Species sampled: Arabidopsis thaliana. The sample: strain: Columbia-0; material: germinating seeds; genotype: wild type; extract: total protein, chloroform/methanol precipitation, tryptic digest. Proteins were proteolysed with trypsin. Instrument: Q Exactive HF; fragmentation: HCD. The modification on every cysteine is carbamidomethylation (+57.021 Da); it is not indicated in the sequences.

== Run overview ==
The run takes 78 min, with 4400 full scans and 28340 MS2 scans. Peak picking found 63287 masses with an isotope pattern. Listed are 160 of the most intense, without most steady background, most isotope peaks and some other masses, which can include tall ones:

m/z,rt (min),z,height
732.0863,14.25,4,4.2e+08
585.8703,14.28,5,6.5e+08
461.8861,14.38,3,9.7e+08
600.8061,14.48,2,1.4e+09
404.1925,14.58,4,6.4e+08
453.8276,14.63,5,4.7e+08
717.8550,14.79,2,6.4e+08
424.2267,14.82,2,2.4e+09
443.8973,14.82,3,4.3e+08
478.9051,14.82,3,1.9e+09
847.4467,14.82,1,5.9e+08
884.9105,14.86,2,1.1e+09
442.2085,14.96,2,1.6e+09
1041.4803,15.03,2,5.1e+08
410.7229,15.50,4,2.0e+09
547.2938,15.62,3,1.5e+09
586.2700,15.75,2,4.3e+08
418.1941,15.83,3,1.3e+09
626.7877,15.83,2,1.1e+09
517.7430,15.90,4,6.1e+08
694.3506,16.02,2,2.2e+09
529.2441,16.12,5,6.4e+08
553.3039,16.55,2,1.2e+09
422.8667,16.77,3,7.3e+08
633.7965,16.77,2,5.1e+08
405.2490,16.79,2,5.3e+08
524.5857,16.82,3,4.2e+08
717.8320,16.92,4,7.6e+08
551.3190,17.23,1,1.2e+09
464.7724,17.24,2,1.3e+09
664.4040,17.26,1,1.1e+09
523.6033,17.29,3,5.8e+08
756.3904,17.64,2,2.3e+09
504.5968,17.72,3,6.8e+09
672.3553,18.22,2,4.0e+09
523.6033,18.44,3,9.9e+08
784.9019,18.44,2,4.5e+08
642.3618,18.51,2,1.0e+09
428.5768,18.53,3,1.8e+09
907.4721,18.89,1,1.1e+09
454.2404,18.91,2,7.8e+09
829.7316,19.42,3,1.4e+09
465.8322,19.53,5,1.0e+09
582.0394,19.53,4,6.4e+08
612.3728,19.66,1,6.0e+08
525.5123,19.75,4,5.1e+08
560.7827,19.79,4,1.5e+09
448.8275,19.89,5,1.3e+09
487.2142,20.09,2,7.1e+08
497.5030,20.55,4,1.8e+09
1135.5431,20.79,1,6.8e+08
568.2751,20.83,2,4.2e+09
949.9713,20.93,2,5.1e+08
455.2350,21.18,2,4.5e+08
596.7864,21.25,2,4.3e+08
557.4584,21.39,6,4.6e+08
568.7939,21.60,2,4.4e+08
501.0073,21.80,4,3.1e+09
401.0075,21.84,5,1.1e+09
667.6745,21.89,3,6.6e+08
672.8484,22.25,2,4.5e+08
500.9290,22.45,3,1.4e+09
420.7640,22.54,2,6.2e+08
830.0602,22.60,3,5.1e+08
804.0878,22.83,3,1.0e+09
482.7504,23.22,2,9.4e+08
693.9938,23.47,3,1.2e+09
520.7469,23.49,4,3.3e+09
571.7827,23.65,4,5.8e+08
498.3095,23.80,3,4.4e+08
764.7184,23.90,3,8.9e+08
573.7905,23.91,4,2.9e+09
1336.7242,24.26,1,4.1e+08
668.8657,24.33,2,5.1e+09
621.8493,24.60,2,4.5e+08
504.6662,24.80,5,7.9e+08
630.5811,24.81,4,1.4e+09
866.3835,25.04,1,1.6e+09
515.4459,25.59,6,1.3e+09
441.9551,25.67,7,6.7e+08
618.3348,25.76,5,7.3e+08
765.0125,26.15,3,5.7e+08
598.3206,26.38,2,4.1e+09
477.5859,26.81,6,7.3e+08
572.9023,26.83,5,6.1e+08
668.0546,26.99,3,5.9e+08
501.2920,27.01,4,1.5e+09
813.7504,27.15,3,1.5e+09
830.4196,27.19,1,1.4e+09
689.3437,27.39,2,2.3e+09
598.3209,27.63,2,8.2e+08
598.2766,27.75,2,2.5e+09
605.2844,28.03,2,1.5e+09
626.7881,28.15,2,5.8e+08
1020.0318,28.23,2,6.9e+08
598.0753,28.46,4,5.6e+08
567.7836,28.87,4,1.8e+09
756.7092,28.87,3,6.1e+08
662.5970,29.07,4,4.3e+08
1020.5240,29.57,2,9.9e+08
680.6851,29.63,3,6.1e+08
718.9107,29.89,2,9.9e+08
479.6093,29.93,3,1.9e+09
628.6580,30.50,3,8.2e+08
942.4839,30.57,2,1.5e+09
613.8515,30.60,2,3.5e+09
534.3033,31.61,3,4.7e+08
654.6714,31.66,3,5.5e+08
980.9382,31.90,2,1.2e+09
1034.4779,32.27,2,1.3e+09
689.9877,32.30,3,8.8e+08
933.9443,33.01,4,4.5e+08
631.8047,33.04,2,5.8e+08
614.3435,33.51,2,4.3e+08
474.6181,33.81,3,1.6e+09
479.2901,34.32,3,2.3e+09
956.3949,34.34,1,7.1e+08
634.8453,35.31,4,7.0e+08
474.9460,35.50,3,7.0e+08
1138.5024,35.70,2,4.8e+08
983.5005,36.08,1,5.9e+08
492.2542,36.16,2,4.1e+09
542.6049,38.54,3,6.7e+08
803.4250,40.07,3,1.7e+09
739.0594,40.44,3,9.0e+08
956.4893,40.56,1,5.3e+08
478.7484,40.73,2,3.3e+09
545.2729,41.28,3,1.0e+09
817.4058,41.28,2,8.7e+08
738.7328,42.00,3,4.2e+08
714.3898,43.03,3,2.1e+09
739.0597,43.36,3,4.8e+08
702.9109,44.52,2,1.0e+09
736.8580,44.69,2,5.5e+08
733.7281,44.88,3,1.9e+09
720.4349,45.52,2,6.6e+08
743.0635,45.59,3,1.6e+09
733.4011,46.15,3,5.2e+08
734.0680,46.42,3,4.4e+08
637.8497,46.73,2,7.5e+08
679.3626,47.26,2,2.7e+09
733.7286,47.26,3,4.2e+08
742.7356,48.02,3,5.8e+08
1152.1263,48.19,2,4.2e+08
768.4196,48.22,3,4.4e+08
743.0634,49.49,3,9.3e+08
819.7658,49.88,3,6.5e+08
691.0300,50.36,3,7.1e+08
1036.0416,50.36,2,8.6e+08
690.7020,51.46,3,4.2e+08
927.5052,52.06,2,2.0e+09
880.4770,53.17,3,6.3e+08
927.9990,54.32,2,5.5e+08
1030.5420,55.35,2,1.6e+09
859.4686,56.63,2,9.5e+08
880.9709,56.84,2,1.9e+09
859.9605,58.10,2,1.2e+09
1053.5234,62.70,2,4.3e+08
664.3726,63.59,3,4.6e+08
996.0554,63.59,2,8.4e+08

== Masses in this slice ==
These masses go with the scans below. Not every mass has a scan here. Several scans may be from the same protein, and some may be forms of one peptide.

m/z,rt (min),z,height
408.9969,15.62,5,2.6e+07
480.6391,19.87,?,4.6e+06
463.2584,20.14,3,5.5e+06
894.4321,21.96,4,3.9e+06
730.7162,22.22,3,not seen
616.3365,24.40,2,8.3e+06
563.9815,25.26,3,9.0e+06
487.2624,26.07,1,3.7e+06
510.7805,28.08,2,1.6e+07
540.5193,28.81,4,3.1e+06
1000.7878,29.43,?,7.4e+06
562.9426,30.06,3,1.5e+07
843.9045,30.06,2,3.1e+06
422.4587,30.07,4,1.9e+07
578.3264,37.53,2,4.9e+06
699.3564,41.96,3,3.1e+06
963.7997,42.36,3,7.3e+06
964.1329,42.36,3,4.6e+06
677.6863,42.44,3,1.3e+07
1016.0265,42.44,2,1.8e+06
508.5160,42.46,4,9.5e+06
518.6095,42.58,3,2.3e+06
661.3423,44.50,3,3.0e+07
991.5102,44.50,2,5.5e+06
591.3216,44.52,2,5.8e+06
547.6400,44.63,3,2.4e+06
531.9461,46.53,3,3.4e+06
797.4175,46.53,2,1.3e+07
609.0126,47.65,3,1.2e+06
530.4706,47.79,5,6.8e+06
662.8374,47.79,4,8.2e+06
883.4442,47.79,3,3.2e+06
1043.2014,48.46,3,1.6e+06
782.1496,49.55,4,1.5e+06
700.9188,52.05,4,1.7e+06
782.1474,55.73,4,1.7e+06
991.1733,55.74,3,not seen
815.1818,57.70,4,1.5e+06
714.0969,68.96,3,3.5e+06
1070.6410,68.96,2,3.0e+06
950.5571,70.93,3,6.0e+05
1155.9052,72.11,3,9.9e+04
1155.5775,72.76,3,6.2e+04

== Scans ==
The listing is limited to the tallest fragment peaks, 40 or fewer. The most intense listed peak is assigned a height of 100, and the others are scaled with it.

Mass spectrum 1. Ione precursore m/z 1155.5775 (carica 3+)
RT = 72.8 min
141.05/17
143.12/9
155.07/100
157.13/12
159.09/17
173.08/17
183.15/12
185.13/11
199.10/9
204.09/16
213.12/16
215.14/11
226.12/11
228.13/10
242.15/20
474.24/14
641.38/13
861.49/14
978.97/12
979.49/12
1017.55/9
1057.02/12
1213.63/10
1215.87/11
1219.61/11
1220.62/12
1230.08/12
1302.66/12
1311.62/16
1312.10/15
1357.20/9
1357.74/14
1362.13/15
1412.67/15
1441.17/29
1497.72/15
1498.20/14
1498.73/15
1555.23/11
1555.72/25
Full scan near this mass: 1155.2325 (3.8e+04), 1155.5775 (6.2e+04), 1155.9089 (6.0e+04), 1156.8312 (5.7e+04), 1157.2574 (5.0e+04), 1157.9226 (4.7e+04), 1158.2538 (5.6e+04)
Fragment ions: 474.24 is y4+, 978.97 is y16++, 1057.02 is y18++, 1230.08 is y21++, 1311.62 is y22++, 1362.13 is y23++, 1412.67 is y24++, 1441.17 is y25++, 1497.72 is y26++, 1555.23 is y27++, 185.13 is b2+, 242.15 is b3+, 157.13 is a2+, 159.09 is immonium W, 1555.72 is y27++ isotope
Best match: AIGIDLGTTYSCVGVWMNDRVEIIPNDQGNR as its M+1 isotope (prob. 0.90)
Protein: Heat shock 70 kDa protein 5 (HSP70-5, Q9S9N1)

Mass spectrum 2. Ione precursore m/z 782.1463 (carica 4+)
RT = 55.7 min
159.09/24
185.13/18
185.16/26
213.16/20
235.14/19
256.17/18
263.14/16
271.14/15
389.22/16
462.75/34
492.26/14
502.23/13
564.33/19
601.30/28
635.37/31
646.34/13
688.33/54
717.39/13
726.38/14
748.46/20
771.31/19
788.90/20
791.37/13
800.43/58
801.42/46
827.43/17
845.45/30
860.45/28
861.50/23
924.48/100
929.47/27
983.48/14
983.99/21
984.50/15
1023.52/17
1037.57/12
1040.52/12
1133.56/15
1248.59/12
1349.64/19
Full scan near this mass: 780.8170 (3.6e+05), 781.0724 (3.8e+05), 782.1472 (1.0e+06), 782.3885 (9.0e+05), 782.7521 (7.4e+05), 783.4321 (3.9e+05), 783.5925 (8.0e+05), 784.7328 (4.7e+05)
Fragment ions: 564.33 is y5+, 635.37 is y6+, 748.46 is y7+, 788.90 is y14++, 845.45 is y15++, 185.13 is b2+, 256.17 is b3+, 389.22 is AAFV internal
Best match: IAAFVPNDGCLNYIEENDEVLIAGFGRK as its M+1 isotope (prob. 0.90)

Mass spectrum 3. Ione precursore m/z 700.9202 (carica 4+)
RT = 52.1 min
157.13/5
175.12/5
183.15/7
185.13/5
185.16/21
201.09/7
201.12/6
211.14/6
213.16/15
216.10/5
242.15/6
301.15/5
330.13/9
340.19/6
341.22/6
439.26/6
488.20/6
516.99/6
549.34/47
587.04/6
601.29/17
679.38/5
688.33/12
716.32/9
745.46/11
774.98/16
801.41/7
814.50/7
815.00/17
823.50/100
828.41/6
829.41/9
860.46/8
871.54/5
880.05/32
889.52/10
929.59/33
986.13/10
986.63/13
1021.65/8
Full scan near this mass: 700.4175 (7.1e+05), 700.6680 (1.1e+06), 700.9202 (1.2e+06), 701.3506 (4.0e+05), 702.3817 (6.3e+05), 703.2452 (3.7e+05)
Fragment ions: 175.12 is y1+, 1021.65 is y9+, 774.98 is y14++, 516.99 is y14+++, 823.50 is y15++, 549.34 is y15+++, 880.05 is y16++, 587.04 is y16+++, 929.59 is y17++, 986.13 is y18++, 213.16 is b2+, 341.22 is b3+, 828.41 is b8+, 815.00 is y15-NH3++, 871.54 is y16-NH3++, 185.16 is a2+, 157.13 is AI-CO internal, 183.15 is LP-CO internal, 185.13 is AI internal, 201.09 is AE internal, 211.14 is LP internal, 216.10 is QS internal, 242.15 is LQ internal, 330.13 is AEE internal, 986.63 is y18++ isotope
Best match: VLQSAEEAIVLPPFVALAIRPRPGVR as its M+2 isotope (prob. 0.90)
Protein: Sucrose synthase 2 (SUS2, Q00917)

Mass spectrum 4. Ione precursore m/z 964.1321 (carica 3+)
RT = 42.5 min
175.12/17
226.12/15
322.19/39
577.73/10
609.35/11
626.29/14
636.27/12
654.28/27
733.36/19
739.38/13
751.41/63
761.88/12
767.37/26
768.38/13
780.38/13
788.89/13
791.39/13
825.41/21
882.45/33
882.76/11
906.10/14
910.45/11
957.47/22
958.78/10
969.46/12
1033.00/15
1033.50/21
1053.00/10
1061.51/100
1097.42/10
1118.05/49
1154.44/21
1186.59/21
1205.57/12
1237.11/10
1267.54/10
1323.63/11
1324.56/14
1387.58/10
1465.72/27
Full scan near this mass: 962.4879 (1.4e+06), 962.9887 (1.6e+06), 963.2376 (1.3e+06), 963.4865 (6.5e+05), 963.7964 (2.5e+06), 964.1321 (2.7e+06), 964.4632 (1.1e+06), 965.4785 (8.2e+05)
Fragment ions: 175.12 is y1+, 322.19 is y2+, 226.12 is y3++, 751.41 is y12++, 882.45 is y14++, 1033.00 is y17++, 1061.51 is y18++, 1118.05 is y19++, 1186.59 is y20++, 1237.11 is y21++, 906.10 is y24+++, 654.28 is b7+, 767.37 is b8+, 1387.58 is b14+, 1053.00 is y18-NH3++, 636.27 is b7-H2O+, 626.29 is a7+, 739.38 is a8+, 957.47 is precursor-H2O+++, 1033.50 is y17++ isotope
Best match: ATAGDTHLGGEDFDNRLVNHFVAEFR as its M+2 isotope (prob. 0.90)
Protein: Heat shock 70 kDa protein 5 (HSP70-5, Q9S9N1)

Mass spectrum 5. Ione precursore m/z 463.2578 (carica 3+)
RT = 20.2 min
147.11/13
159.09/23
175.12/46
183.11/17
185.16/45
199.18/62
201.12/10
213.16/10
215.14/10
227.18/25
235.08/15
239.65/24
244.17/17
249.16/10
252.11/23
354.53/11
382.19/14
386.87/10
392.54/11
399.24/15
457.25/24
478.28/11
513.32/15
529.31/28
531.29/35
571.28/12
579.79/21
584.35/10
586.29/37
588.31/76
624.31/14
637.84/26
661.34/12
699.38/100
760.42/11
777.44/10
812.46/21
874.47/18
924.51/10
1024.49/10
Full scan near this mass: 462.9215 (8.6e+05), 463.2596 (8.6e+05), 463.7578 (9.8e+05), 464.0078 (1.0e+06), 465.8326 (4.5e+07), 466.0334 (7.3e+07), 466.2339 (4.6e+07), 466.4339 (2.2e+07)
Fragment ions: 175.12 is y1+, 478.28 is y3+, 239.65 is y3++, 777.44 is y6+, 924.51 is y7+, 531.29 is y8++, 354.53 is y8+++, 588.31 is y9++, 392.54 is y9+++, 637.84 is y10++, 213.16 is b2+, 661.34 is y5-NH3+, 760.42 is y6-NH3+, 579.79 is y9-NH3++, 185.16 is a2+, 457.25 is precursor-H2O+++
Best match: LVNHFVAEFRR (prob. 0.99)
Protein: Heat shock 70 kDa protein 5 (HSP70-5, Q9S9N1)

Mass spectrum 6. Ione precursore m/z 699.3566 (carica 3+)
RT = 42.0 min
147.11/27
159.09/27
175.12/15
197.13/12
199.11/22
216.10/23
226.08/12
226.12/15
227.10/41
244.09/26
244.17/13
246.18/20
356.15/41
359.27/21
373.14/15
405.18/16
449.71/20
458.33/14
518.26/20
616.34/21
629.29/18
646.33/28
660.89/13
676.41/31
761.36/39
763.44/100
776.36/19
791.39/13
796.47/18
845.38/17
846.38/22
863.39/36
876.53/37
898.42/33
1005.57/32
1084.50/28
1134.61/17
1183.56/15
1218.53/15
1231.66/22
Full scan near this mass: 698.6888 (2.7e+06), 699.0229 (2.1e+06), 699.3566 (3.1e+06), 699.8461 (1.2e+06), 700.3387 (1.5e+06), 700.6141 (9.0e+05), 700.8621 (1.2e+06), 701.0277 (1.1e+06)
Fragment ions: 147.11 is y1+, 246.18 is y2+, 359.27 is y3+, 458.33 is y4+, 676.41 is y6+, 763.44 is y7+, 876.53 is y8+, 1005.57 is y9+, 1134.61 is y10+, 1231.66 is y11+, 616.34 is y11++, 244.09 is b2+, 373.14 is b3+, 629.29 is b5+, 776.36 is b6+, 863.39 is b7+, 1218.53 is b10+, 226.08 is b2-H2O+, 845.38 is b7-H2O+, 216.10 is a2+, 199.11 is PE-CO internal, 227.10 is PE internal, 356.15 is PEE internal, 405.18 is SSMV internal, 846.38 is b7-H2O+ isotope
Best match: NEEKQFSPEEISSMVLVK as its M+2 isotope (prob. 0.99)
Protein: Heat shock 70 kDa protein 5 (HSP70-5, Q9S9N1)

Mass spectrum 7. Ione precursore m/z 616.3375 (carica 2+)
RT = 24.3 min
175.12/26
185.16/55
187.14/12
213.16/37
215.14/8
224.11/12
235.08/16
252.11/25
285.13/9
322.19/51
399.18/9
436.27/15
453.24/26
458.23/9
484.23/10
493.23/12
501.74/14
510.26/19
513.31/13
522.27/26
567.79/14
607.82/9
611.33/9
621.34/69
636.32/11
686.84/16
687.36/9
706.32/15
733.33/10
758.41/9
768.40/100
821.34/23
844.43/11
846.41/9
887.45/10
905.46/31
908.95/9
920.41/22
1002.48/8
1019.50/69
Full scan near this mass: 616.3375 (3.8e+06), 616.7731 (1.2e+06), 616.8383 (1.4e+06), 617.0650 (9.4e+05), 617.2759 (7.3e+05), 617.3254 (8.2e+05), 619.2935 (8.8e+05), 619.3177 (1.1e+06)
Compared with scan 5, this peptide measures about 156.09 Da lighter. Recurring here: scan 5's b2+ and y1+. Shifted by that mass, divided by the ion's charge: that scan's y3+ to 322.19 (y2+ here), y6+ to 621.34 (y5+ here), y7+ to 768.40 (y6+ here), y8++ to 453.24 (y7++ here), y9++ to 510.26 (y8++ here).
Fragment ions: 175.12 is y1+, 322.19 is y2+, 522.27 is y4+, 621.34 is y5+, 768.40 is y6+, 905.46 is y7+, 453.24 is y7++, 1019.50 is y8+, 510.26 is y8++, 213.16 is b2+, 611.33 is b5+, 887.45 is y7-H2O+, 1002.48 is y8-NH3+, 501.74 is y8-NH3++, 185.16 is a2+, 607.82 is precursor-NH3++, 224.11 is NH-CO internal, 252.11 is NH internal, 285.13 is HF internal, 399.18 is NHF internal
Best match: LVNHFVAEFR (prob. 0.99)
Protein: Heat shock 70 kDa protein 5 (HSP70-5, Q9S9N1)

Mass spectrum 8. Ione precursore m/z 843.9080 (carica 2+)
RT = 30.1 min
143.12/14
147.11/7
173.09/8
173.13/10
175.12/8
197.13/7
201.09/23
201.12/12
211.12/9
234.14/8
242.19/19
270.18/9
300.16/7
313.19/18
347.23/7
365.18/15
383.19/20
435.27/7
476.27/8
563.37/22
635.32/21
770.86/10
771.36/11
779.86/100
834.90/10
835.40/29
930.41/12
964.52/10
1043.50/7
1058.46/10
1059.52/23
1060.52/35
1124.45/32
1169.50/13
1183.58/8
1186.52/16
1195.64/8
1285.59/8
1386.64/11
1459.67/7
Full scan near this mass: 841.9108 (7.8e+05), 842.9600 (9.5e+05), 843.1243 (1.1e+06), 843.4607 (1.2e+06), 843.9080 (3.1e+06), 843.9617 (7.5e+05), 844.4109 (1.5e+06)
Fragment ions: 147.11 is y1+, 234.14 is y2+, 347.23 is y3+, 476.27 is y4+, 930.41 is y7+, 1058.46 is y8+, 1186.52 is y9+, 1285.59 is y10+, 1386.64 is y11+, 201.09 is b2+, 300.16 is b3+, 1169.50 is y9-NH3+, 383.19 is b4-H2O+, 173.09 is a2+
Best match: EAVTVQQCYMELSK as its M+1 isotope (prob. 0.90)
Protein: UDP-arabinopyranose mutase 1 (RGP1, Q9SRT9)

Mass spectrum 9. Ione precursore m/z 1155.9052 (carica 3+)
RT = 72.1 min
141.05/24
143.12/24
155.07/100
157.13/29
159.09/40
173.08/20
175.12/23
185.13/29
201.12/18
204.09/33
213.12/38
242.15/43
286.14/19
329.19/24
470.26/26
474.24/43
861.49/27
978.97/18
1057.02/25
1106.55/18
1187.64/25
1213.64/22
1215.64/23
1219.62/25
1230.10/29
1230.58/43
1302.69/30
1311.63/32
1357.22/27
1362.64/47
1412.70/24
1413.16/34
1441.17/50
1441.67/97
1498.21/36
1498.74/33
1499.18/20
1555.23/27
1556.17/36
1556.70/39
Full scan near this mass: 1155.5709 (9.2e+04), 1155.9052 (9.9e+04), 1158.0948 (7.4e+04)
Fragment ions: 175.12 is y1+, 474.24 is y4+, 978.97 is y16++, 1057.02 is y18++, 1106.55 is y19++, 1441.17 is y25++, 1555.23 is y27++, 185.13 is b2+, 242.15 is b3+, 470.26 is b5+, 157.13 is a2+, 286.14 is GID internal, 159.09 is immonium W, 1441.67 is y25++ isotope
Best match: AIGIDLGTTYSCVGVWMNDRVEIIPNDQGNR as its M+2 isotope (prob. 0.90)
Protein: Heat shock 70 kDa protein 5 (HSP70-5, Q9S9N1)

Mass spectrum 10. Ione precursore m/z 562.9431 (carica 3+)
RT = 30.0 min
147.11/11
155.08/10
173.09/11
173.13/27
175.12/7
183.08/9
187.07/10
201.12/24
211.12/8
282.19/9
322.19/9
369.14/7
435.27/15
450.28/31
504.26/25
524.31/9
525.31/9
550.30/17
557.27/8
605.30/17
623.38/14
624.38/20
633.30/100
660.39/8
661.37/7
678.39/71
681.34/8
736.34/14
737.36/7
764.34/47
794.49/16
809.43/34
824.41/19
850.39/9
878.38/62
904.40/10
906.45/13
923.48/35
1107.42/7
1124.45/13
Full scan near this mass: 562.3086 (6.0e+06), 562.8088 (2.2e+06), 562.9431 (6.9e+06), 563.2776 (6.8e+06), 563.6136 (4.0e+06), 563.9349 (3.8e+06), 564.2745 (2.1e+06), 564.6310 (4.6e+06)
Fragment ions: 147.11 is y1+, 450.28 is y3+, 282.19 is y4++, 678.39 is y5+, 809.43 is y6+, 923.48 is y7+, 504.26 is b4+, 633.30 is b5+, 764.34 is b6+, 878.38 is b7+, 1124.45 is b9+, 660.39 is y5-H2O+, 661.37 is y5-NH3+, 906.45 is y7-NH3+, 211.12 is b2-NH3+, 1107.42 is b9-NH3+, 605.30 is a5+, 736.34 is a6+, 850.39 is a7+, 557.27 is precursor-NH3+++
Best match: ARFEEMNMDLFRK (prob. 0.99)
Protein: Heat shock 70 kDa protein 5 (HSP70-5, Q9S9N1) (or a close relative)

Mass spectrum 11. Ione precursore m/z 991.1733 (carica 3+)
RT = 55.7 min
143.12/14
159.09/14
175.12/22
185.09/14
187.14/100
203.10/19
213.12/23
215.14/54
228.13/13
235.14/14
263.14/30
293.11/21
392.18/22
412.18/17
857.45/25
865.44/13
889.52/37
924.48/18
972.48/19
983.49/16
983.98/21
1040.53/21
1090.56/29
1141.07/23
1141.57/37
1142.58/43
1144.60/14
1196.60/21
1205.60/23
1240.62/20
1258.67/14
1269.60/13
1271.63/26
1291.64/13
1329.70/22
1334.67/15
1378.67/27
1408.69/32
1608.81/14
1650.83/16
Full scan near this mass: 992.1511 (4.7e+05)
Fragment ions: 175.12 is y1+, 857.45 is y7+, 972.48 is y8+, 1142.58 is y10+, 1271.63 is y11+, 1408.69 is y12+, 1608.81 is y14+, 983.49 is y17++, 1090.56 is y19++, 1141.07 is y20++, 1240.62 is y22++, 1334.67 is y24++, 215.14 is b2+, 1196.60 is y21-NH3++, 187.14 is a2+, 185.09 is TT-H2O internal, 203.10 is TT internal, 983.98 is y17++ isotope, 1141.57 is y20++ isotope
Best match: TLSSTAQTTIEIDSLHEGIDFYATISR as its M+2 isotope (prob. 0.95)
Protein: Heat shock 70 kDa protein 5 (HSP70-5, Q9S9N1)

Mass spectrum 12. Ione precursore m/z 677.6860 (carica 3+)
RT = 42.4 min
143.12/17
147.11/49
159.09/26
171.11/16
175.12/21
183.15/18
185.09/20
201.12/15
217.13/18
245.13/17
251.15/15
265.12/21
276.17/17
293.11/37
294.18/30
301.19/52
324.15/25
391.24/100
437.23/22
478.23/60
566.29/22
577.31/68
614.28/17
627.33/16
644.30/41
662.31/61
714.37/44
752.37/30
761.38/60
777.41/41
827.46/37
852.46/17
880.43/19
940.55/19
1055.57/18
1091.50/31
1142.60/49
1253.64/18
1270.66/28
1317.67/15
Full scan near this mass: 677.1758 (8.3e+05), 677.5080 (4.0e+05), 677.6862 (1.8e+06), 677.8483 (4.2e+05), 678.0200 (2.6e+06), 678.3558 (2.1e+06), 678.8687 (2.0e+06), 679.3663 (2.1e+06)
Fragment ions: 147.11 is y1+, 294.18 is y2+, 391.24 is y3+, 577.31 is y4+, 714.37 is y5+, 827.46 is y6+, 940.55 is y7+, 1055.57 is y8+, 1142.60 is y9+, 1270.66 is y10+, 777.41 is y13++, 276.17 is b2+, 478.23 is b4+, 662.31 is b6+, 761.38 is b7+, 1091.50 is b10+, 1317.67 is b12+, 1253.64 is y10-NH3+, 644.30 is b6-H2O+, 185.09 is PS internal, 217.13 is PF-CO internal, 245.13 is PF internal, 251.15 is LH internal, 324.15 is HW internal, 437.23 is LHW internal, 614.28 is PSVQSD internal, 159.09 is immonium W
Best match: KFSDPSVQSDILHWPFK (prob. 0.99)
Protein: Heat shock 70 kDa protein 5 (HSP70-5, Q9S9N1)

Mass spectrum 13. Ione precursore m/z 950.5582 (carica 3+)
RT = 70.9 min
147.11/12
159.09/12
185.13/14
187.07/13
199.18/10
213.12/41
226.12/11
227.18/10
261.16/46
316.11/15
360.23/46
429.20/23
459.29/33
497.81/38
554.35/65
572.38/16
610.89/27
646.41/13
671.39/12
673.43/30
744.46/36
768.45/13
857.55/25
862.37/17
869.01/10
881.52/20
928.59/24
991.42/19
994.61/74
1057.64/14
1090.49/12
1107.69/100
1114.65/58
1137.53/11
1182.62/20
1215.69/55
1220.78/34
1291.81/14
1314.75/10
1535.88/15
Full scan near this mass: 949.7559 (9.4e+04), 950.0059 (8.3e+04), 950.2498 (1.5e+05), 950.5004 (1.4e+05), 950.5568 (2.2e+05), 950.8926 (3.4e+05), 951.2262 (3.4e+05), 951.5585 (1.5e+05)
Fragment ions: 147.11 is y1+, 261.16 is y2+, 360.23 is y3+, 459.29 is y4+, 572.38 is y5+, 673.43 is y6+, 744.46 is y7+, 857.55 is y8+, 928.59 is y9+, 1057.64 is y10+, 1114.65 is y11+, 1215.69 is y12+, 671.39 is b6+, 881.52 is b8+, 994.61 is b9+, 497.81 is b9++, 1107.69 is b10+, 554.35 is b10++, 1220.78 is b11+, 610.89 is b11++, 1291.81 is b12+, 646.41 is b12++, 1535.88 is b14+, 185.13 is IA internal, 187.07 is GE internal, 199.18 is LL-CO internal, 227.18 is LL internal, 316.11 is AED internal, 429.20 is IAED internal
Best match: TTQLRAPLLIIAEDVTGEALATLVVNK (prob. 0.90)
Protein: Chaperonin 60 subunit alpha 1, chloroplastic (CPN60A1, P21238)

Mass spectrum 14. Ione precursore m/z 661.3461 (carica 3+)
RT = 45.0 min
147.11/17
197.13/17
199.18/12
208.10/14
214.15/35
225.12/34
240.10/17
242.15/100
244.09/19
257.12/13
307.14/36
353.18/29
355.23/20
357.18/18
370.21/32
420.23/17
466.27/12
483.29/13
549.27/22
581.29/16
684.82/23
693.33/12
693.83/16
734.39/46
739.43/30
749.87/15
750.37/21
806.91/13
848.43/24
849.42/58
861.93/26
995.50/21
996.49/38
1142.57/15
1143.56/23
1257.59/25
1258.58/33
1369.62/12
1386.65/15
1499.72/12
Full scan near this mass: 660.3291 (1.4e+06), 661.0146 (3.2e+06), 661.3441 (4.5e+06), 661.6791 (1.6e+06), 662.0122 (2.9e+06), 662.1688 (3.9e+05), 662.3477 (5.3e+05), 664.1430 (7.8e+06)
Fragment ions: 147.11 is y1+, 307.14 is y2+, 420.23 is y3+, 549.27 is y4+, 734.39 is y6+, 849.42 is y7+, 996.49 is y8+, 1143.56 is y9+, 1258.58 is y10+, 1386.65 is y11+, 693.83 is y11++, 1499.72 is y12+, 750.37 is y12++, 806.91 is y13++, 242.15 is b2+, 370.21 is b3+, 483.29 is b4+, 1369.62 is y11-NH3+, 684.82 is y11-H2O++, 861.93 is y14-H2O++, 225.12 is b2-NH3+, 353.18 is b3-NH3+, 466.27 is b4-NH3+, 214.15 is a2+, 244.09 is QD internal, 257.12 is QQ internal, 355.23 is QLL internal, 357.18 is LQD internal
Best match: IQQLLQDFFN(deam)GKELCK (prob. 0.75); else IQQLLQDFFNGKELCK as its M+1 isotope (prob. 0.10); else anything else (prob. 0.15)
Either deamidation, or the instrument picked a heavier isotope.
Protein: Heat shock 70 kDa protein 5 (HSP70-5, Q9S9N1)

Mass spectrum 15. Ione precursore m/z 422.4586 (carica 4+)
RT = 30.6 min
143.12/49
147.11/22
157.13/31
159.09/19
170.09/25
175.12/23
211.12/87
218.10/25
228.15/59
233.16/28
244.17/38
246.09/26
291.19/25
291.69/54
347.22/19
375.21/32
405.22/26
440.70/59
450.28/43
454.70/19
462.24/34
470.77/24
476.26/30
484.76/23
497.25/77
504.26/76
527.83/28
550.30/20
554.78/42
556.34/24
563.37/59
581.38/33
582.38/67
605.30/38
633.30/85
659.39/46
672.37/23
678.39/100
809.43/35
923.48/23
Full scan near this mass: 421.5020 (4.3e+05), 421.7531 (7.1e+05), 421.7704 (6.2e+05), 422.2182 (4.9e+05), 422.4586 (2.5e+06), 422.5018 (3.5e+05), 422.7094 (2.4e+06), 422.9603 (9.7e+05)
The same neutral mass as scan 10, in a different charge state. Recurring here: that scan's b4+, b5+, y1+, y3+, y5+, y6+ and y7+.
Fragment ions: 147.11 is y1+, 450.28 is y3+, 563.37 is y4+, 678.39 is y5+, 809.43 is y6+, 405.22 is y6++, 923.48 is y7+, 462.24 is y7++, 228.15 is b2+, 375.21 is b3+, 504.26 is b4+, 633.30 is b5+, 211.12 is b2-NH3+, 347.22 is a3+, 476.26 is a4+, 605.30 is a5+, 218.10 is MN-CO internal, 246.09 is MN internal
Best match: ARFEEMNMDLFRK (prob. 0.99)
Protein: Heat shock 70 kDa protein 5 (HSP70-5, Q9S9N1) (or a close relative)

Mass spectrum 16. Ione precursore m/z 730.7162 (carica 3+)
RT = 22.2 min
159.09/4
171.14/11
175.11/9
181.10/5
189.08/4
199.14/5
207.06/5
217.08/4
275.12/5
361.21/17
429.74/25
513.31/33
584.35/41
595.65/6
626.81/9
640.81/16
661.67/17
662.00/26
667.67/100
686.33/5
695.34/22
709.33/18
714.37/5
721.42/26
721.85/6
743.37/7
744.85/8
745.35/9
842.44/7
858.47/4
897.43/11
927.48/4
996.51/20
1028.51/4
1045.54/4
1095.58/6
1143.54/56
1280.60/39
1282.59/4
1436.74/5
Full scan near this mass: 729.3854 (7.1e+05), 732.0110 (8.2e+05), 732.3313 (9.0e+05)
Fragment ions: 897.43 is y7+, 996.51 is y8+, 1436.74 is y12+, 1095.58 is b11+
Best match: VVSGPGEKPMIVVSYKNEEK (prob. 0.60); else anything else (prob. 0.40)
Protein: Heat shock 70 kDa protein 5 (HSP70-5, Q9S9N1), if the peptide is right

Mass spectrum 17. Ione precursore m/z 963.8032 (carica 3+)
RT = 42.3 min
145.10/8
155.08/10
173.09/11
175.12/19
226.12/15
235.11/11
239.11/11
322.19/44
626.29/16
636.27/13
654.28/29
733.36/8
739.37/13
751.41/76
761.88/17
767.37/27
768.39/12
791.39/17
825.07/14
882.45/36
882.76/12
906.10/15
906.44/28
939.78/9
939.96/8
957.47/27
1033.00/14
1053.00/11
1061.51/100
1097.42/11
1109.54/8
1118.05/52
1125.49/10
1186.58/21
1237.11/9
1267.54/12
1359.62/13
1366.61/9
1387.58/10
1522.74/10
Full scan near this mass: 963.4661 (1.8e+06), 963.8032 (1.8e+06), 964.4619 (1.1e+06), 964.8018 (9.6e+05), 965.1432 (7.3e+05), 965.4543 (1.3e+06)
Fragment ions: 175.12 is y1+, 322.19 is y2+, 226.12 is y3++, 751.41 is y12++, 882.45 is y14++, 939.96 is y15++, 1033.00 is y17++, 1061.51 is y18++, 1118.05 is y19++, 1186.58 is y20++, 1237.11 is y21++, 906.10 is y24+++, 939.78 is y25+++, 173.09 is b2+, 654.28 is b7+, 767.37 is b8+, 1125.49 is b12+, 1387.58 is b14+, 1053.00 is y18-NH3++, 1109.54 is y19-NH3++, 155.08 is b2-H2O+, 636.27 is b7-H2O+, 145.10 is a2+, 626.29 is a7+, 739.37 is a8+, 957.47 is precursor-H2O+++, 239.11 is TH internal, 906.44 is y24+++ isotope
Best match: ATAGDTHLGGEDFDNRLVNHFVAEFR as its M+1 isotope (prob. 0.90)
Protein: Heat shock 70 kDa protein 5 (HSP70-5, Q9S9N1)

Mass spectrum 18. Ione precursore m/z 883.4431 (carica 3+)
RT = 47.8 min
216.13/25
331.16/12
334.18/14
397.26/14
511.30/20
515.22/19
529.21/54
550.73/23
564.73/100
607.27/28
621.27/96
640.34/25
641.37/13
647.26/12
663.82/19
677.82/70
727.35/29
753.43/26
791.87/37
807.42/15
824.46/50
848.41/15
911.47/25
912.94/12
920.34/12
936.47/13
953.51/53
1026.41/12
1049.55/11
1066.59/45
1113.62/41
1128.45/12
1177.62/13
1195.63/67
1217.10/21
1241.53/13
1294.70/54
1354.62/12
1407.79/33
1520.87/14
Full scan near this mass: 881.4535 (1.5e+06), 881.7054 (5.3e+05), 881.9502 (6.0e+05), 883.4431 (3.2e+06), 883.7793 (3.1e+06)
Fragment ions: 397.26 is y3+, 511.30 is y4+, 640.34 is y5+, 753.43 is y6+, 824.46 is y7+, 953.51 is y8+, 1066.59 is y9+, 1195.63 is y10+, 1294.70 is y11+, 1407.79 is y12+, 1520.87 is y13+, 1217.10 is y22++, 216.13 is b2+, 331.16 is b3+, 647.26 is b6+, 529.21 is b10++, 1128.45 is b11+, 564.73 is b11++, 1241.53 is b12+, 621.27 is b12++, 1354.62 is b13+, 677.82 is b13++, 727.35 is b14++, 791.87 is b15++, 848.41 is b16++, 912.94 is b17++, 936.47 is y8-NH3+, 1177.62 is y10-H2O+, 515.22 is b5-NH3+
Best match: SKDSNDGSEHALLVELEALENHLK (prob. 0.99)
Protein: Glutathione S-transferase DHAR1, mitochondrial (DHAR1, Q9FWR4)

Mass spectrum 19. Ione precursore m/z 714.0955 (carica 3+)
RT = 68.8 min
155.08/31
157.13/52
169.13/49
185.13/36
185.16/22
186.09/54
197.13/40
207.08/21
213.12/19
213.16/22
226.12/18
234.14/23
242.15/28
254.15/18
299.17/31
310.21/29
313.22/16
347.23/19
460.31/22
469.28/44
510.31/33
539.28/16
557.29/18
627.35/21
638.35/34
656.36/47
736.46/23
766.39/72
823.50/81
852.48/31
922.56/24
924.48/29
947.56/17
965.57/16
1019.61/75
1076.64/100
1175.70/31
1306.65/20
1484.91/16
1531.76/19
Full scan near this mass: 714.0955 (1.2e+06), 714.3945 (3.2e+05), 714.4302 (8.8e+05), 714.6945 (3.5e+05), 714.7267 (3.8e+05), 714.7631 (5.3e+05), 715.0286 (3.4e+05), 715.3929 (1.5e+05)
Fragment ions: 234.14 is y2+, 347.23 is y3+, 460.31 is y4+, 736.46 is y6+, 823.50 is y7+, 922.56 is y8+, 1019.61 is y9+, 510.31 is y9++, 1076.64 is y10+, 1175.70 is y11+, 1484.91 is y14+, 185.13 is b2+, 242.15 is b3+, 557.29 is b6+, 656.36 is b7+, 852.48 is b9+, 965.57 is b10+, 539.28 is b6-H2O+, 638.35 is b7-H2O+, 947.56 is b10-H2O+, 157.13 is a2+, 155.08 is GP internal, 169.13 is VP-CO internal, 185.16 is VL-CO internal, 197.13 is VP internal, 213.16 is VL internal, 254.15 is VGP internal, 310.21 is PVL internal
Best match: ALGVDTVPVLVGPVSYLLLSK (prob. 0.99)
Protein: 5-methyltetrahydropteroyltriglutamate--homocysteine methyltransferase 1 (MS1, O50008)

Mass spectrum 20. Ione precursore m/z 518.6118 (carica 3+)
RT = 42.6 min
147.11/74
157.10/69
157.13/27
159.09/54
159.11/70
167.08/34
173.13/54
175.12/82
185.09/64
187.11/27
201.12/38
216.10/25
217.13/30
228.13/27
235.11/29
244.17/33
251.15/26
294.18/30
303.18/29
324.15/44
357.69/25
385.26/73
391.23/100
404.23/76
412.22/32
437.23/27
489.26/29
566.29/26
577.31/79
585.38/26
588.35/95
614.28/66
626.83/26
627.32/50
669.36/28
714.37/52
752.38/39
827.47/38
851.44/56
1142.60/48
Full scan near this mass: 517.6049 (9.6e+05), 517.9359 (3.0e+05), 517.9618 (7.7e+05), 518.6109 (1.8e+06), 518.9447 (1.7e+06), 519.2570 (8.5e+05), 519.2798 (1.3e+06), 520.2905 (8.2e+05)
Relative to scan 12, the neutral mass is about 477.22 Da lighter. Recurring here: that scan's y1+, y2+, y3+, y4+, y5+ and y9+. Moved by the same mass: that scan's b6+ to 185.09 (b2+ here), b10+ to 614.28 (b6+ here).
Fragment ions: 147.11 is y1+, 294.18 is y2+, 391.23 is y3+, 577.31 is y4+, 714.37 is y5+, 357.69 is y5++, 1142.60 is y9+, 185.09 is b2+, 412.22 is b4+, 614.28 is b6+, 489.26 is b9++, 626.83 is y10-H2O++, 627.32 is y10-NH3++, 167.08 is b2-H2O+, 157.10 is a2+, 159.11 is SV-CO internal, 187.11 is SV internal, 216.10 is QS internal, 228.13 is VQ internal, 251.15 is LH internal, 324.15 is HW internal, 437.23 is LHW internal, 159.09 is immonium W
Best match: PSVQSDILHWPFK (prob. 0.99)
Protein: Heat shock 70 kDa protein 5 (HSP70-5, Q9S9N1)

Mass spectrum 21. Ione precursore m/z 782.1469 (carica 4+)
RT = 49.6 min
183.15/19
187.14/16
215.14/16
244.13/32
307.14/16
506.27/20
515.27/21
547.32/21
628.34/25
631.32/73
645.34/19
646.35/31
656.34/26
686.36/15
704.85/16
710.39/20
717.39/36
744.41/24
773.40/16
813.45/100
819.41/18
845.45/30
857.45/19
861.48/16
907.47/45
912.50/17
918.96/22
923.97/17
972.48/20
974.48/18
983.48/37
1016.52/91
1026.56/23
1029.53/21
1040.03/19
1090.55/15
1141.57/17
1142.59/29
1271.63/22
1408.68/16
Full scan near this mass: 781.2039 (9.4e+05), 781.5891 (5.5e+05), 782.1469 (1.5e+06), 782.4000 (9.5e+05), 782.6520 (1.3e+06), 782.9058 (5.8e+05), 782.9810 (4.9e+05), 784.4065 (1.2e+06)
Fragment ions: 547.32 is y5+, 710.39 is y6+, 857.45 is y7+, 972.48 is y8+, 1142.59 is y10+, 1271.63 is y11+, 1408.68 is y12+, 704.85 is y12++, 918.96 is y16++, 983.48 is y17++, 1040.03 is y18++, 1090.55 is y19++, 646.35 is b6+, 717.39 is b7+, 845.45 is b8+, 645.34 is b12++, 974.48 is y17-H2O++, 628.34 is b6-H2O+, 1029.53 is b10-H2O+, 515.27 is b10-H2O++, 187.14 is TL-CO internal, 215.14 is TL internal
Best match: RTLSSTAQTTIEIDSLHEGIDFYATISR (prob. 0.90)
Protein: Heat shock 70 kDa protein 5 (HSP70-5, Q9S9N1)

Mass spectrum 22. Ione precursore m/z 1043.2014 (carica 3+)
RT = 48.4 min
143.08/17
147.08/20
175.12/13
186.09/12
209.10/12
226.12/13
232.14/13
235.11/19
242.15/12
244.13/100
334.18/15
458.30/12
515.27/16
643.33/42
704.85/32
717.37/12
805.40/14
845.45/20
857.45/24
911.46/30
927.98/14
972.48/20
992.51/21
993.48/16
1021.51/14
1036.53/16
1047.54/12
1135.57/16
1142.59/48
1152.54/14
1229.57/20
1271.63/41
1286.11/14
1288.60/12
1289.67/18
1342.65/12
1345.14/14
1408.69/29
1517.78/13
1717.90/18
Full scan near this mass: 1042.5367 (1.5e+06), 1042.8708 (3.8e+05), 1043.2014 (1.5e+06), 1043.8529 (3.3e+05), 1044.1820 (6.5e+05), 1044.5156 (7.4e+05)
Fragment ions: 175.12 is y1+, 857.45 is y7+, 972.48 is y8+, 1142.59 is y10+, 1271.63 is y11+, 1408.69 is y12+, 704.85 is y12++, 845.45 is b8+, 1047.54 is b10+, 1289.67 is b12+, 1517.78 is b14+, 1717.90 is b16+, 927.98 is b17++, 992.51 is b18++, 515.27 is b10-H2O++, 1036.53 is precursor-H2O+++, 235.11 is YA internal
Best match: RTLSSTAQTTIEIDSLHEGIDFYATISR as its M+2 isotope (prob. 0.90)
Protein: Heat shock 70 kDa protein 5 (HSP70-5, Q9S9N1)

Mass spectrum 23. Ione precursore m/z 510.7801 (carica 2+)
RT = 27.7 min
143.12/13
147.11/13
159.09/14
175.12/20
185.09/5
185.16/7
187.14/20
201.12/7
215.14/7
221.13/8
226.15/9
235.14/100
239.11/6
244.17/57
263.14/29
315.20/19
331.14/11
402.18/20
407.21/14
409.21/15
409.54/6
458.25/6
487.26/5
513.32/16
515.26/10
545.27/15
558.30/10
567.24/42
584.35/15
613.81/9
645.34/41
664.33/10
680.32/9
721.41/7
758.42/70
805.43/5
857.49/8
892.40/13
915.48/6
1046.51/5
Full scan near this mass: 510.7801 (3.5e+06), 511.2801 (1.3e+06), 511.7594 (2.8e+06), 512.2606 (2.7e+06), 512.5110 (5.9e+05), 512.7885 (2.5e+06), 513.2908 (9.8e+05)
Fragment ions: 147.11 is y1+, 244.17 is y2+, 315.20 is y3+, 558.30 is y5+, 645.34 is y6+, 758.42 is y7+, 857.49 is y8+, 263.14 is b2+, 226.15 is y2-H2O+, 235.14 is a2+, 201.12 is IS internal, 331.14 is SGW internal, 402.18 is SGWA internal, 159.09 is immonium W
Best match: YVISGWAPK (prob. 0.99)
Protein: Glutathione S-transferase DHAR1, mitochondrial (DHAR1, Q9FWR4)

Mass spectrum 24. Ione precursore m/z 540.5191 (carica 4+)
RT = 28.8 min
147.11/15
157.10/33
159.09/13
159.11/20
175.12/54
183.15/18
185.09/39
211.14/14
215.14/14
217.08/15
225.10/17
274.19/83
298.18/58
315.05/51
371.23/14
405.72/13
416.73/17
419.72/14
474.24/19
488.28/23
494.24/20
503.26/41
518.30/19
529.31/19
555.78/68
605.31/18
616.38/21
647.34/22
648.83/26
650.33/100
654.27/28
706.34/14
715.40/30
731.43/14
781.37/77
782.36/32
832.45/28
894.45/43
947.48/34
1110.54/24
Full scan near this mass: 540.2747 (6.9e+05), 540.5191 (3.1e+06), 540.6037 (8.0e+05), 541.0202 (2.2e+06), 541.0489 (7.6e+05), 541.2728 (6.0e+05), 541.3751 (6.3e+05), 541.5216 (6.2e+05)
Fragment ions: 175.12 is y1+, 488.28 is y4+, 616.38 is y5+, 832.45 is y7+, 416.73 is y7++, 947.48 is y8+, 474.24 is y8++, 1110.54 is y9+, 555.78 is y9++, 605.31 is y10++, 648.83 is y11++, 706.34 is y12++, 371.23 is b3+, 518.30 is b4+, 647.34 is b5+
Best match: KELFETDSVYDSEKLAER (prob. 0.99)
Protein: Chaperonin 60 subunit alpha 1, chloroplastic (CPN60A1, P21238)

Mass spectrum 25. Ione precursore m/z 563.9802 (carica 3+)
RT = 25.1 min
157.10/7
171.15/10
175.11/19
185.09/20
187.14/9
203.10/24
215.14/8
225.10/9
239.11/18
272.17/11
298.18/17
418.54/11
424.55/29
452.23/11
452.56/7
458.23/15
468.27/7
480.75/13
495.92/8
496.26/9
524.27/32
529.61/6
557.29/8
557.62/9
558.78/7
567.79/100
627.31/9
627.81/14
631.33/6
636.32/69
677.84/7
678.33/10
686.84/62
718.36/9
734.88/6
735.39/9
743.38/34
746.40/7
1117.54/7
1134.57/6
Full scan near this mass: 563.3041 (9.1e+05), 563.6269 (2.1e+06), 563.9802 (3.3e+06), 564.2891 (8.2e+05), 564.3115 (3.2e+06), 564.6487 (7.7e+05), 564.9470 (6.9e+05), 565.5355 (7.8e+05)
Fragment ions: 298.18 is y5++, 746.40 is y14++, 171.15 is a2+
Best match: VVSGPGEKPMIVVSYK (prob. 0.50); else anything else (prob. 0.50)
Protein: Heat shock 70 kDa protein 5 (HSP70-5, Q9S9N1), if the peptide is right

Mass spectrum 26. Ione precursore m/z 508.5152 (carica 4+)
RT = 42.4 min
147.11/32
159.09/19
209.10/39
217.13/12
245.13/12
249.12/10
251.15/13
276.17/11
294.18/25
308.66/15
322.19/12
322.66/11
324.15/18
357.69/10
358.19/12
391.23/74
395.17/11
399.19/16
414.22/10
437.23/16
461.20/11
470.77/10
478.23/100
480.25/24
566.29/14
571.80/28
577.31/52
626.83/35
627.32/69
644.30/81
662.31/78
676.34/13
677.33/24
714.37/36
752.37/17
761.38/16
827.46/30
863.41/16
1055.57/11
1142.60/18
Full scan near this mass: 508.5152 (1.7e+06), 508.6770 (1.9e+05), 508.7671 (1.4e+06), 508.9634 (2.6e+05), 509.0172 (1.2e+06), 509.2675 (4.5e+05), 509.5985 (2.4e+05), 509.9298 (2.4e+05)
The same neutral mass as scan 12, at another charge and at about the same time. Recurring here: that scan's y1+, y2+, y3+, y4+, y5+, y6+, y8+ and y9+.
Fragment ions: 147.11 is y1+, 294.18 is y2+, 391.23 is y3+, 577.31 is y4+, 714.37 is y5+, 357.69 is y5++, 827.46 is y6+, 470.77 is y7++, 1055.57 is y8+, 1142.60 is y9+, 571.80 is y9++, 276.17 is b2+, 478.23 is b4+, 662.31 is b6+, 761.38 is b7+, 626.83 is y10-H2O++, 627.32 is y10-NH3++, 461.20 is b4-NH3+, 644.30 is b6-H2O+, 322.66 is b6-H2O++, 217.13 is PF-CO internal, 245.13 is PF internal, 251.15 is LH internal, 324.15 is HW internal, 399.19 is DPSV internal, 437.23 is LHW internal, 159.09 is immonium W
Best match: KFSDPSVQSDILHWPFK (prob. 0.99)
Protein: Heat shock 70 kDa protein 5 (HSP70-5, Q9S9N1)

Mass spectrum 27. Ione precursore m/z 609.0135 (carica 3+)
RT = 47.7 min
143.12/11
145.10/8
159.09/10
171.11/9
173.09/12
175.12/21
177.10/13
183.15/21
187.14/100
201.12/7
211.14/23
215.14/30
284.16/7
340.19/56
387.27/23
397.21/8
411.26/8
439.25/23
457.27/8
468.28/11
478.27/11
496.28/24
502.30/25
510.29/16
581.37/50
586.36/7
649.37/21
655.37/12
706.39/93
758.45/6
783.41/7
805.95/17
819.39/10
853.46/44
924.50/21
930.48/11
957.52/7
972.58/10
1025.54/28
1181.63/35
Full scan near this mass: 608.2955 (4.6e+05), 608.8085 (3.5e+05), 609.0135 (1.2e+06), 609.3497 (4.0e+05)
Fragment ions: 175.12 is y1+, 387.27 is y3+, 502.30 is y4+, 649.37 is y5+, 706.39 is y6+, 853.46 is y7+, 924.50 is y8+, 1025.54 is y9+, 1181.63 is y11+, 655.37 is y12++, 805.95 is y15++, 215.14 is b2+, 972.58 is b10+, 187.14 is a2+, 145.10 is TA-CO internal, 173.09 is TA internal, 201.12 is SL internal
Best match: TLTSLKGVTAFGFDLVR (prob. 0.99)
Protein: 5-methyltetrahydropteroyltriglutamate--homocysteine methyltransferase 1 (MS1, O50008) (or a close relative)

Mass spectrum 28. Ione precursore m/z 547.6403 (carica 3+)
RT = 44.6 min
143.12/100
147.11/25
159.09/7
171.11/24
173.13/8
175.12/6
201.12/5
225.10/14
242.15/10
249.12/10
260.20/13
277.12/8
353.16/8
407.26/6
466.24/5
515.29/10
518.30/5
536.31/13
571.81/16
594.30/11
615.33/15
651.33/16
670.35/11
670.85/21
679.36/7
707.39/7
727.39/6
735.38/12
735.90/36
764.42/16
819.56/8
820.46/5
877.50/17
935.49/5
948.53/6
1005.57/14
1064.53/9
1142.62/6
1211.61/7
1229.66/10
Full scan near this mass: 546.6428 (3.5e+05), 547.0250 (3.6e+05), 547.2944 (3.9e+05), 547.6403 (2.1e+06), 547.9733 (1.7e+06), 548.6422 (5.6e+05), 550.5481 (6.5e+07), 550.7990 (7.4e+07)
Fragment ions: 147.11 is y1+, 260.20 is y2+, 407.26 is y3+, 536.31 is y4+, 651.33 is y5+, 1005.57 is y8+, 1142.62 is y9+, 571.81 is y9++, 1229.66 is y10+, 615.33 is y10++, 679.36 is y11++, 735.90 is y12++, 171.11 is b2+, 764.42 is b7+, 877.50 is b8+, 518.30 is y4-H2O+, 670.35 is y11-H2O++, 670.85 is y11-NH3++, 727.39 is y12-NH3++, 143.12 is a2+, 225.10 is SH internal, 242.15 is LQ internal, 249.12 is EF-CO internal, 277.12 is EF internal, 353.16 is QSH internal, 466.24 is LQSH internal
Best match: GILQSHQLIDEFLK (prob. 0.99)
Protein: Sucrose synthase 2 (SUS2, Q00917)

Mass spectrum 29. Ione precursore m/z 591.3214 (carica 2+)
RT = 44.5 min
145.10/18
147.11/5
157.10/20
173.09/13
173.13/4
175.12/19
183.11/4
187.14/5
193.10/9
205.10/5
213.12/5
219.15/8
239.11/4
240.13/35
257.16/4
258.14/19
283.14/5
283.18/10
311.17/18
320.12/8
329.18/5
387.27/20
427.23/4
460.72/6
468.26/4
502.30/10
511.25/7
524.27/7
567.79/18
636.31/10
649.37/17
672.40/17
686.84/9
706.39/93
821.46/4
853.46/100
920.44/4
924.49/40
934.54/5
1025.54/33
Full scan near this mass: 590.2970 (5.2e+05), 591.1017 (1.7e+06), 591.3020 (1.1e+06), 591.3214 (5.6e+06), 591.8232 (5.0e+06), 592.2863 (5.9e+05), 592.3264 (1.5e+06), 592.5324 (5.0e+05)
Compared with scan 27, the neutral mass is about 643.39 Da lighter. Recurring here: scan 27's y1+, y3+, y4+, y5+, y6+, y7+, y8+ and y9+. Shifted by that mass: scan 27's b10+ to 329.18 (b4+ here).
Fragment ions: 175.12 is y1+, 387.27 is y3+, 502.30 is y4+, 649.37 is y5+, 706.39 is y6+, 853.46 is y7+, 427.23 is y7++, 924.49 is y8+, 1025.54 is y9+, 157.10 is b2+, 258.14 is b3+, 329.18 is b4+, 257.16 is y2-NH3+, 240.13 is b3-H2O+, 311.17 is b4-H2O+, 145.10 is TA-CO internal, 173.09 is TA internal, 205.10 is FG internal, 320.12 is GFD internal
Best match: GVTAFGFDLVR (prob. 0.99)
Protein: 5-methyltetrahydropteroyltriglutamate--homocysteine methyltransferase 1 (MS1, O50008) (or a close relative)

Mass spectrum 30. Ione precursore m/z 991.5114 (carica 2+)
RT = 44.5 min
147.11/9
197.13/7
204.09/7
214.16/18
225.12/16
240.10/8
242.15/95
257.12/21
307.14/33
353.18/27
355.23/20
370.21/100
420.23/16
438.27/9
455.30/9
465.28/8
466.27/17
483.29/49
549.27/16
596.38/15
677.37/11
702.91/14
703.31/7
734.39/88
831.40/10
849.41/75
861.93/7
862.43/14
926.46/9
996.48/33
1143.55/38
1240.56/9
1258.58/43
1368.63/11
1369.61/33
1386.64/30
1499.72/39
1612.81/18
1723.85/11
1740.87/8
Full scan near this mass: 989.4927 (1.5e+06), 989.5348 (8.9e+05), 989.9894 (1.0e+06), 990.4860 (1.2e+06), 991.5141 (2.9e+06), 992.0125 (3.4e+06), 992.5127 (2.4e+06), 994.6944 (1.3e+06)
Fragment ions: 147.11 is y1+, 307.14 is y2+, 420.23 is y3+, 549.27 is y4+, 677.37 is y5+, 734.39 is y6+, 849.41 is y7+, 996.48 is y8+, 1143.55 is y9+, 1258.58 is y10+, 1386.64 is y11+, 1499.72 is y12+, 1612.81 is y13+, 1740.87 is y14+, 242.15 is b2+, 370.21 is b3+, 483.29 is b4+, 596.38 is b5+, 831.40 is y7-H2O+, 1240.56 is y10-H2O+, 1368.63 is y11-H2O+, 1369.61 is y11-NH3+, 1723.85 is y14-NH3+, 861.93 is y14-H2O++, 862.43 is y14-NH3++, 926.46 is y15-NH3++, 225.12 is b2-NH3+, 353.18 is b3-NH3+, 465.28 is b4-H2O+, 466.27 is b4-NH3+, 214.16 is a2+, 455.30 is a4+, 257.12 is QQ internal, 355.23 is QLL internal
Best match: IQQLLQDFFN(deam)GKELCK (prob. 0.99)
Protein: Heat shock 70 kDa protein 5 (HSP70-5, Q9S9N1)

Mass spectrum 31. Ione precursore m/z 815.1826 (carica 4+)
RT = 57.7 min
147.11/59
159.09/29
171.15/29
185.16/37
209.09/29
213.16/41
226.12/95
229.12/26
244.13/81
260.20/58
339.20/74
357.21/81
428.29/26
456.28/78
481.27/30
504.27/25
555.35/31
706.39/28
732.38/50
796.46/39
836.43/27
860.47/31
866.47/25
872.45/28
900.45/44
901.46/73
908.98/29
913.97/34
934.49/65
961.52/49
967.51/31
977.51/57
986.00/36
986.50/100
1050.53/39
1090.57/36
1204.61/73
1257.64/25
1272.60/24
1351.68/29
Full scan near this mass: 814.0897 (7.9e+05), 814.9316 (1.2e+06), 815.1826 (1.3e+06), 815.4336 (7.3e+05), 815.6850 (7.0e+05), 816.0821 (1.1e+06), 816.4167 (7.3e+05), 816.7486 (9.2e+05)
Fragment ions: 147.11 is y1+, 260.20 is y2+, 504.27 is y4+, 732.38 is y6+, 860.47 is y7+, 961.52 is y8+, 1090.57 is y9+, 1204.61 is y10+, 908.98 is y16++, 977.51 is y17++, 1257.64 is y22++, 872.45 is y23+++, 1351.68 is y24++, 901.46 is y24+++, 934.49 is y25+++, 967.51 is y26+++, 244.13 is b2+, 357.21 is b3+, 456.28 is b4+, 555.35 is b5+, 913.97 is b17++, 226.12 is b2-H2O+, 339.20 is b3-H2O+, 428.29 is a4+, 185.16 is LV-CO internal, 213.16 is LV internal, 229.12 is DL internal
Best match: DKLVVSTSCSLLHTAVDLINETKLDDEIK as its M+1 isotope (prob. 0.99)
Protein: 5-methyltetrahydropteroyltriglutamate--homocysteine methyltransferase 1 (MS1, O50008)

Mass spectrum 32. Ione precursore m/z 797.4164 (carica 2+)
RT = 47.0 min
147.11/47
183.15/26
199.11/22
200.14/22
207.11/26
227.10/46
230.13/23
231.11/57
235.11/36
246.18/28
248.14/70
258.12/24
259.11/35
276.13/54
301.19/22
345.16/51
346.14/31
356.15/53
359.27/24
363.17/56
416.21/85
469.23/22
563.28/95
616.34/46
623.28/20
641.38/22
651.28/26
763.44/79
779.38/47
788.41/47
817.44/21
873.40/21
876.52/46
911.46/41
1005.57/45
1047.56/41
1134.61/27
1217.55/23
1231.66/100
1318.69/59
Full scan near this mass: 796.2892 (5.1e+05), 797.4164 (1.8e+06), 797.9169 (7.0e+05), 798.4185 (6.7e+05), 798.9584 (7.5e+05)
Fragment ions: 147.11 is y1+, 246.18 is y2+, 359.27 is y3+, 763.44 is y7+, 876.52 is y8+, 1005.57 is y9+, 1134.61 is y10+, 1231.66 is y11+, 616.34 is y11++, 1318.69 is y12+, 276.13 is b2+, 363.17 is b3+, 258.12 is b2-H2O+, 259.11 is b2-NH3+, 345.16 is b3-H2O+, 346.14 is b3-NH3+, 1217.55 is b11-H2O+, 248.14 is a2+, 788.41 is precursor-H2O++, 199.11 is PE-CO internal, 207.11 is FS-CO internal, 227.10 is PE internal, 235.11 is FS internal, 356.15 is PEE internal, 469.23 is PEEI internal
Best match: QFSPEEISSMVLVK (prob. 0.99)
Protein: Heat shock 70 kDa protein 5 (HSP70-5, Q9S9N1)

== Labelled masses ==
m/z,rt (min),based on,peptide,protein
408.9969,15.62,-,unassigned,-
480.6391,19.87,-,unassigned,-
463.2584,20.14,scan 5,LVNHFVAEFRR,HSP70-5
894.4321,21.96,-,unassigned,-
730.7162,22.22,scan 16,VVSGPGEKPMIVVSYKNEEK (uncertain),"HSP70-5, if the peptide is right"
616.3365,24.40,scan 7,LVNHFVAEFR,HSP70-5
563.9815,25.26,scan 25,VVSGPGEKPMIVVSYK (uncertain),"HSP70-5, if the peptide is right"
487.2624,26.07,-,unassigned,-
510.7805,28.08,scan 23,YVISGWAPK,DHAR1
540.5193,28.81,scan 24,KELFETDSVYDSEKLAER,CPN60A1
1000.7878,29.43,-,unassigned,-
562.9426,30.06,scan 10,ARFEEMNMDLFRK,HSP70-5 (or a close relative)
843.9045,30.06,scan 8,EAVTVQQCYMELSK as its M+1 isotope,RGP1
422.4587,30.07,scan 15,ARFEEMNMDLFRK,HSP70-5 (or a close relative)
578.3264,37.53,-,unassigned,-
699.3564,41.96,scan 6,NEEKQFSPEEISSMVLVK as its M+2 isotope,HSP70-5
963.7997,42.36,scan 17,ATAGDTHLGGEDFDNRLVNHFVAEFR as its M+1 isotope,HSP70-5
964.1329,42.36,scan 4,ATAGDTHLGGEDFDNRLVNHFVAEFR as its M+2 isotope,HSP70-5
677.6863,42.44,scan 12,KFSDPSVQSDILHWPFK,HSP70-5
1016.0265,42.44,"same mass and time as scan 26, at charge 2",KFSDPSVQSDILHWPFK,HSP70-5
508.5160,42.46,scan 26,KFSDPSVQSDILHWPFK,HSP70-5
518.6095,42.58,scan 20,PSVQSDILHWPFK,HSP70-5
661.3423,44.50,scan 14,IQQLLQDFFN(deam)GKELCK (uncertain),HSP70-5
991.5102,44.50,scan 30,IQQLLQDFFN(deam)GKELCK,HSP70-5
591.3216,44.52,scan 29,GVTAFGFDLVR,MS1 (or a close relative)
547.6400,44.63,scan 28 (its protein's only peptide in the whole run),GILQSHQLIDEFLK,SUS2 (rests on one peptide)
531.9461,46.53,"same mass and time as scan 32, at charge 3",QFSPEEISSMVLVK,HSP70-5
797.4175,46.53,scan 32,QFSPEEISSMVLVK,HSP70-5
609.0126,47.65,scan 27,TLTSLKGVTAFGFDLVR,MS1 (or a close relative)
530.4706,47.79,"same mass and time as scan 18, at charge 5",SKDSNDGSEHALLVELEALENHLK,DHAR1
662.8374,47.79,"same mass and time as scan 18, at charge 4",SKDSNDGSEHALLVELEALENHLK,DHAR1
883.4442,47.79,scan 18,SKDSNDGSEHALLVELEALENHLK,DHAR1
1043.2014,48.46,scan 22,RTLSSTAQTTIEIDSLHEGIDFYATISR as its M+2 isotope,HSP70-5
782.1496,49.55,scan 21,RTLSSTAQTTIEIDSLHEGIDFYATISR,HSP70-5
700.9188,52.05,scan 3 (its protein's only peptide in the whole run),VLQSAEEAIVLPPFVALAIRPRPGVR as its M+2 isotope,SUS2 (rests on one peptide)
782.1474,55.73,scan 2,IAAFVPNDGCLNYIEENDEVLIAGFGRK as its M+1 isotope,-
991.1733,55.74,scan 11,TLSSTAQTTIEIDSLHEGIDFYATISR as its M+2 isotope,HSP70-5
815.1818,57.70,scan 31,DKLVVSTSCSLLHTAVDLINETKLDDEIK as its M+1 isotope,MS1
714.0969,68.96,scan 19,ALGVDTVPVLVGPVSYLLLSK,MS1
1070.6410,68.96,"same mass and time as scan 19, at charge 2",ALGVDTVPVLVGPVSYLLLSK,MS1
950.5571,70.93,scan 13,TTQLRAPLLIIAEDVTGEALATLVVNK,CPN60A1
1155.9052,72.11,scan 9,AIGIDLGTTYSCVGVWMNDRVEIIPNDQGNR as its M+2 isotope,HSP70-5
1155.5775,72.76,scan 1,AIGIDLGTTYSCVGVWMNDRVEIIPNDQGNR as its M+1 isotope,HSP70-5

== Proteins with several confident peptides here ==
- Scans 1, 4, 5, 6, 7, 9, 10, 11, 12, 14, 15, 17, 20, 21, 22, 26, 30 and 32: 12 peptides of Heat shock 70 kDa protein 5 (HSP70-5, Q9S9N1). These scans cover residues 8-38, 79-95, 112-129, 226-252, 277-317 and 351-366 of its 646 residues. 1 of the peptides could also come from a close relative. Scans 16 and 25 may belong here too.
- Scans 3 and 28: 2 peptides of Sucrose synthase 2 (SUS2, Q00917). These scans cover residues 37-50 and 69-94 of its 807 residues.
- Scans 13 and 24: 2 peptides of Chaperonin 60 subunit alpha 1, chloroplastic (CPN60A1, P21238). These scans cover residues 284-310 and 395-412 of its 586 residues.
- Scans 18 and 23: 2 peptides of Glutathione S-transferase DHAR1, mitochondrial (DHAR1, Q9FWR4). These scans cover residues 112-135 and 202-210 of its 213 residues.
- Scans 19, 27, 29 and 31: 4 peptides of 5-methyltetrahydropteroyltriglutamate--homocysteine methyltransferase 1 (MS1, O50008). These scans cover residues 146-166, 254-270 and 320-348 of its 765 residues. 2 of the peptides could also come from a close relative.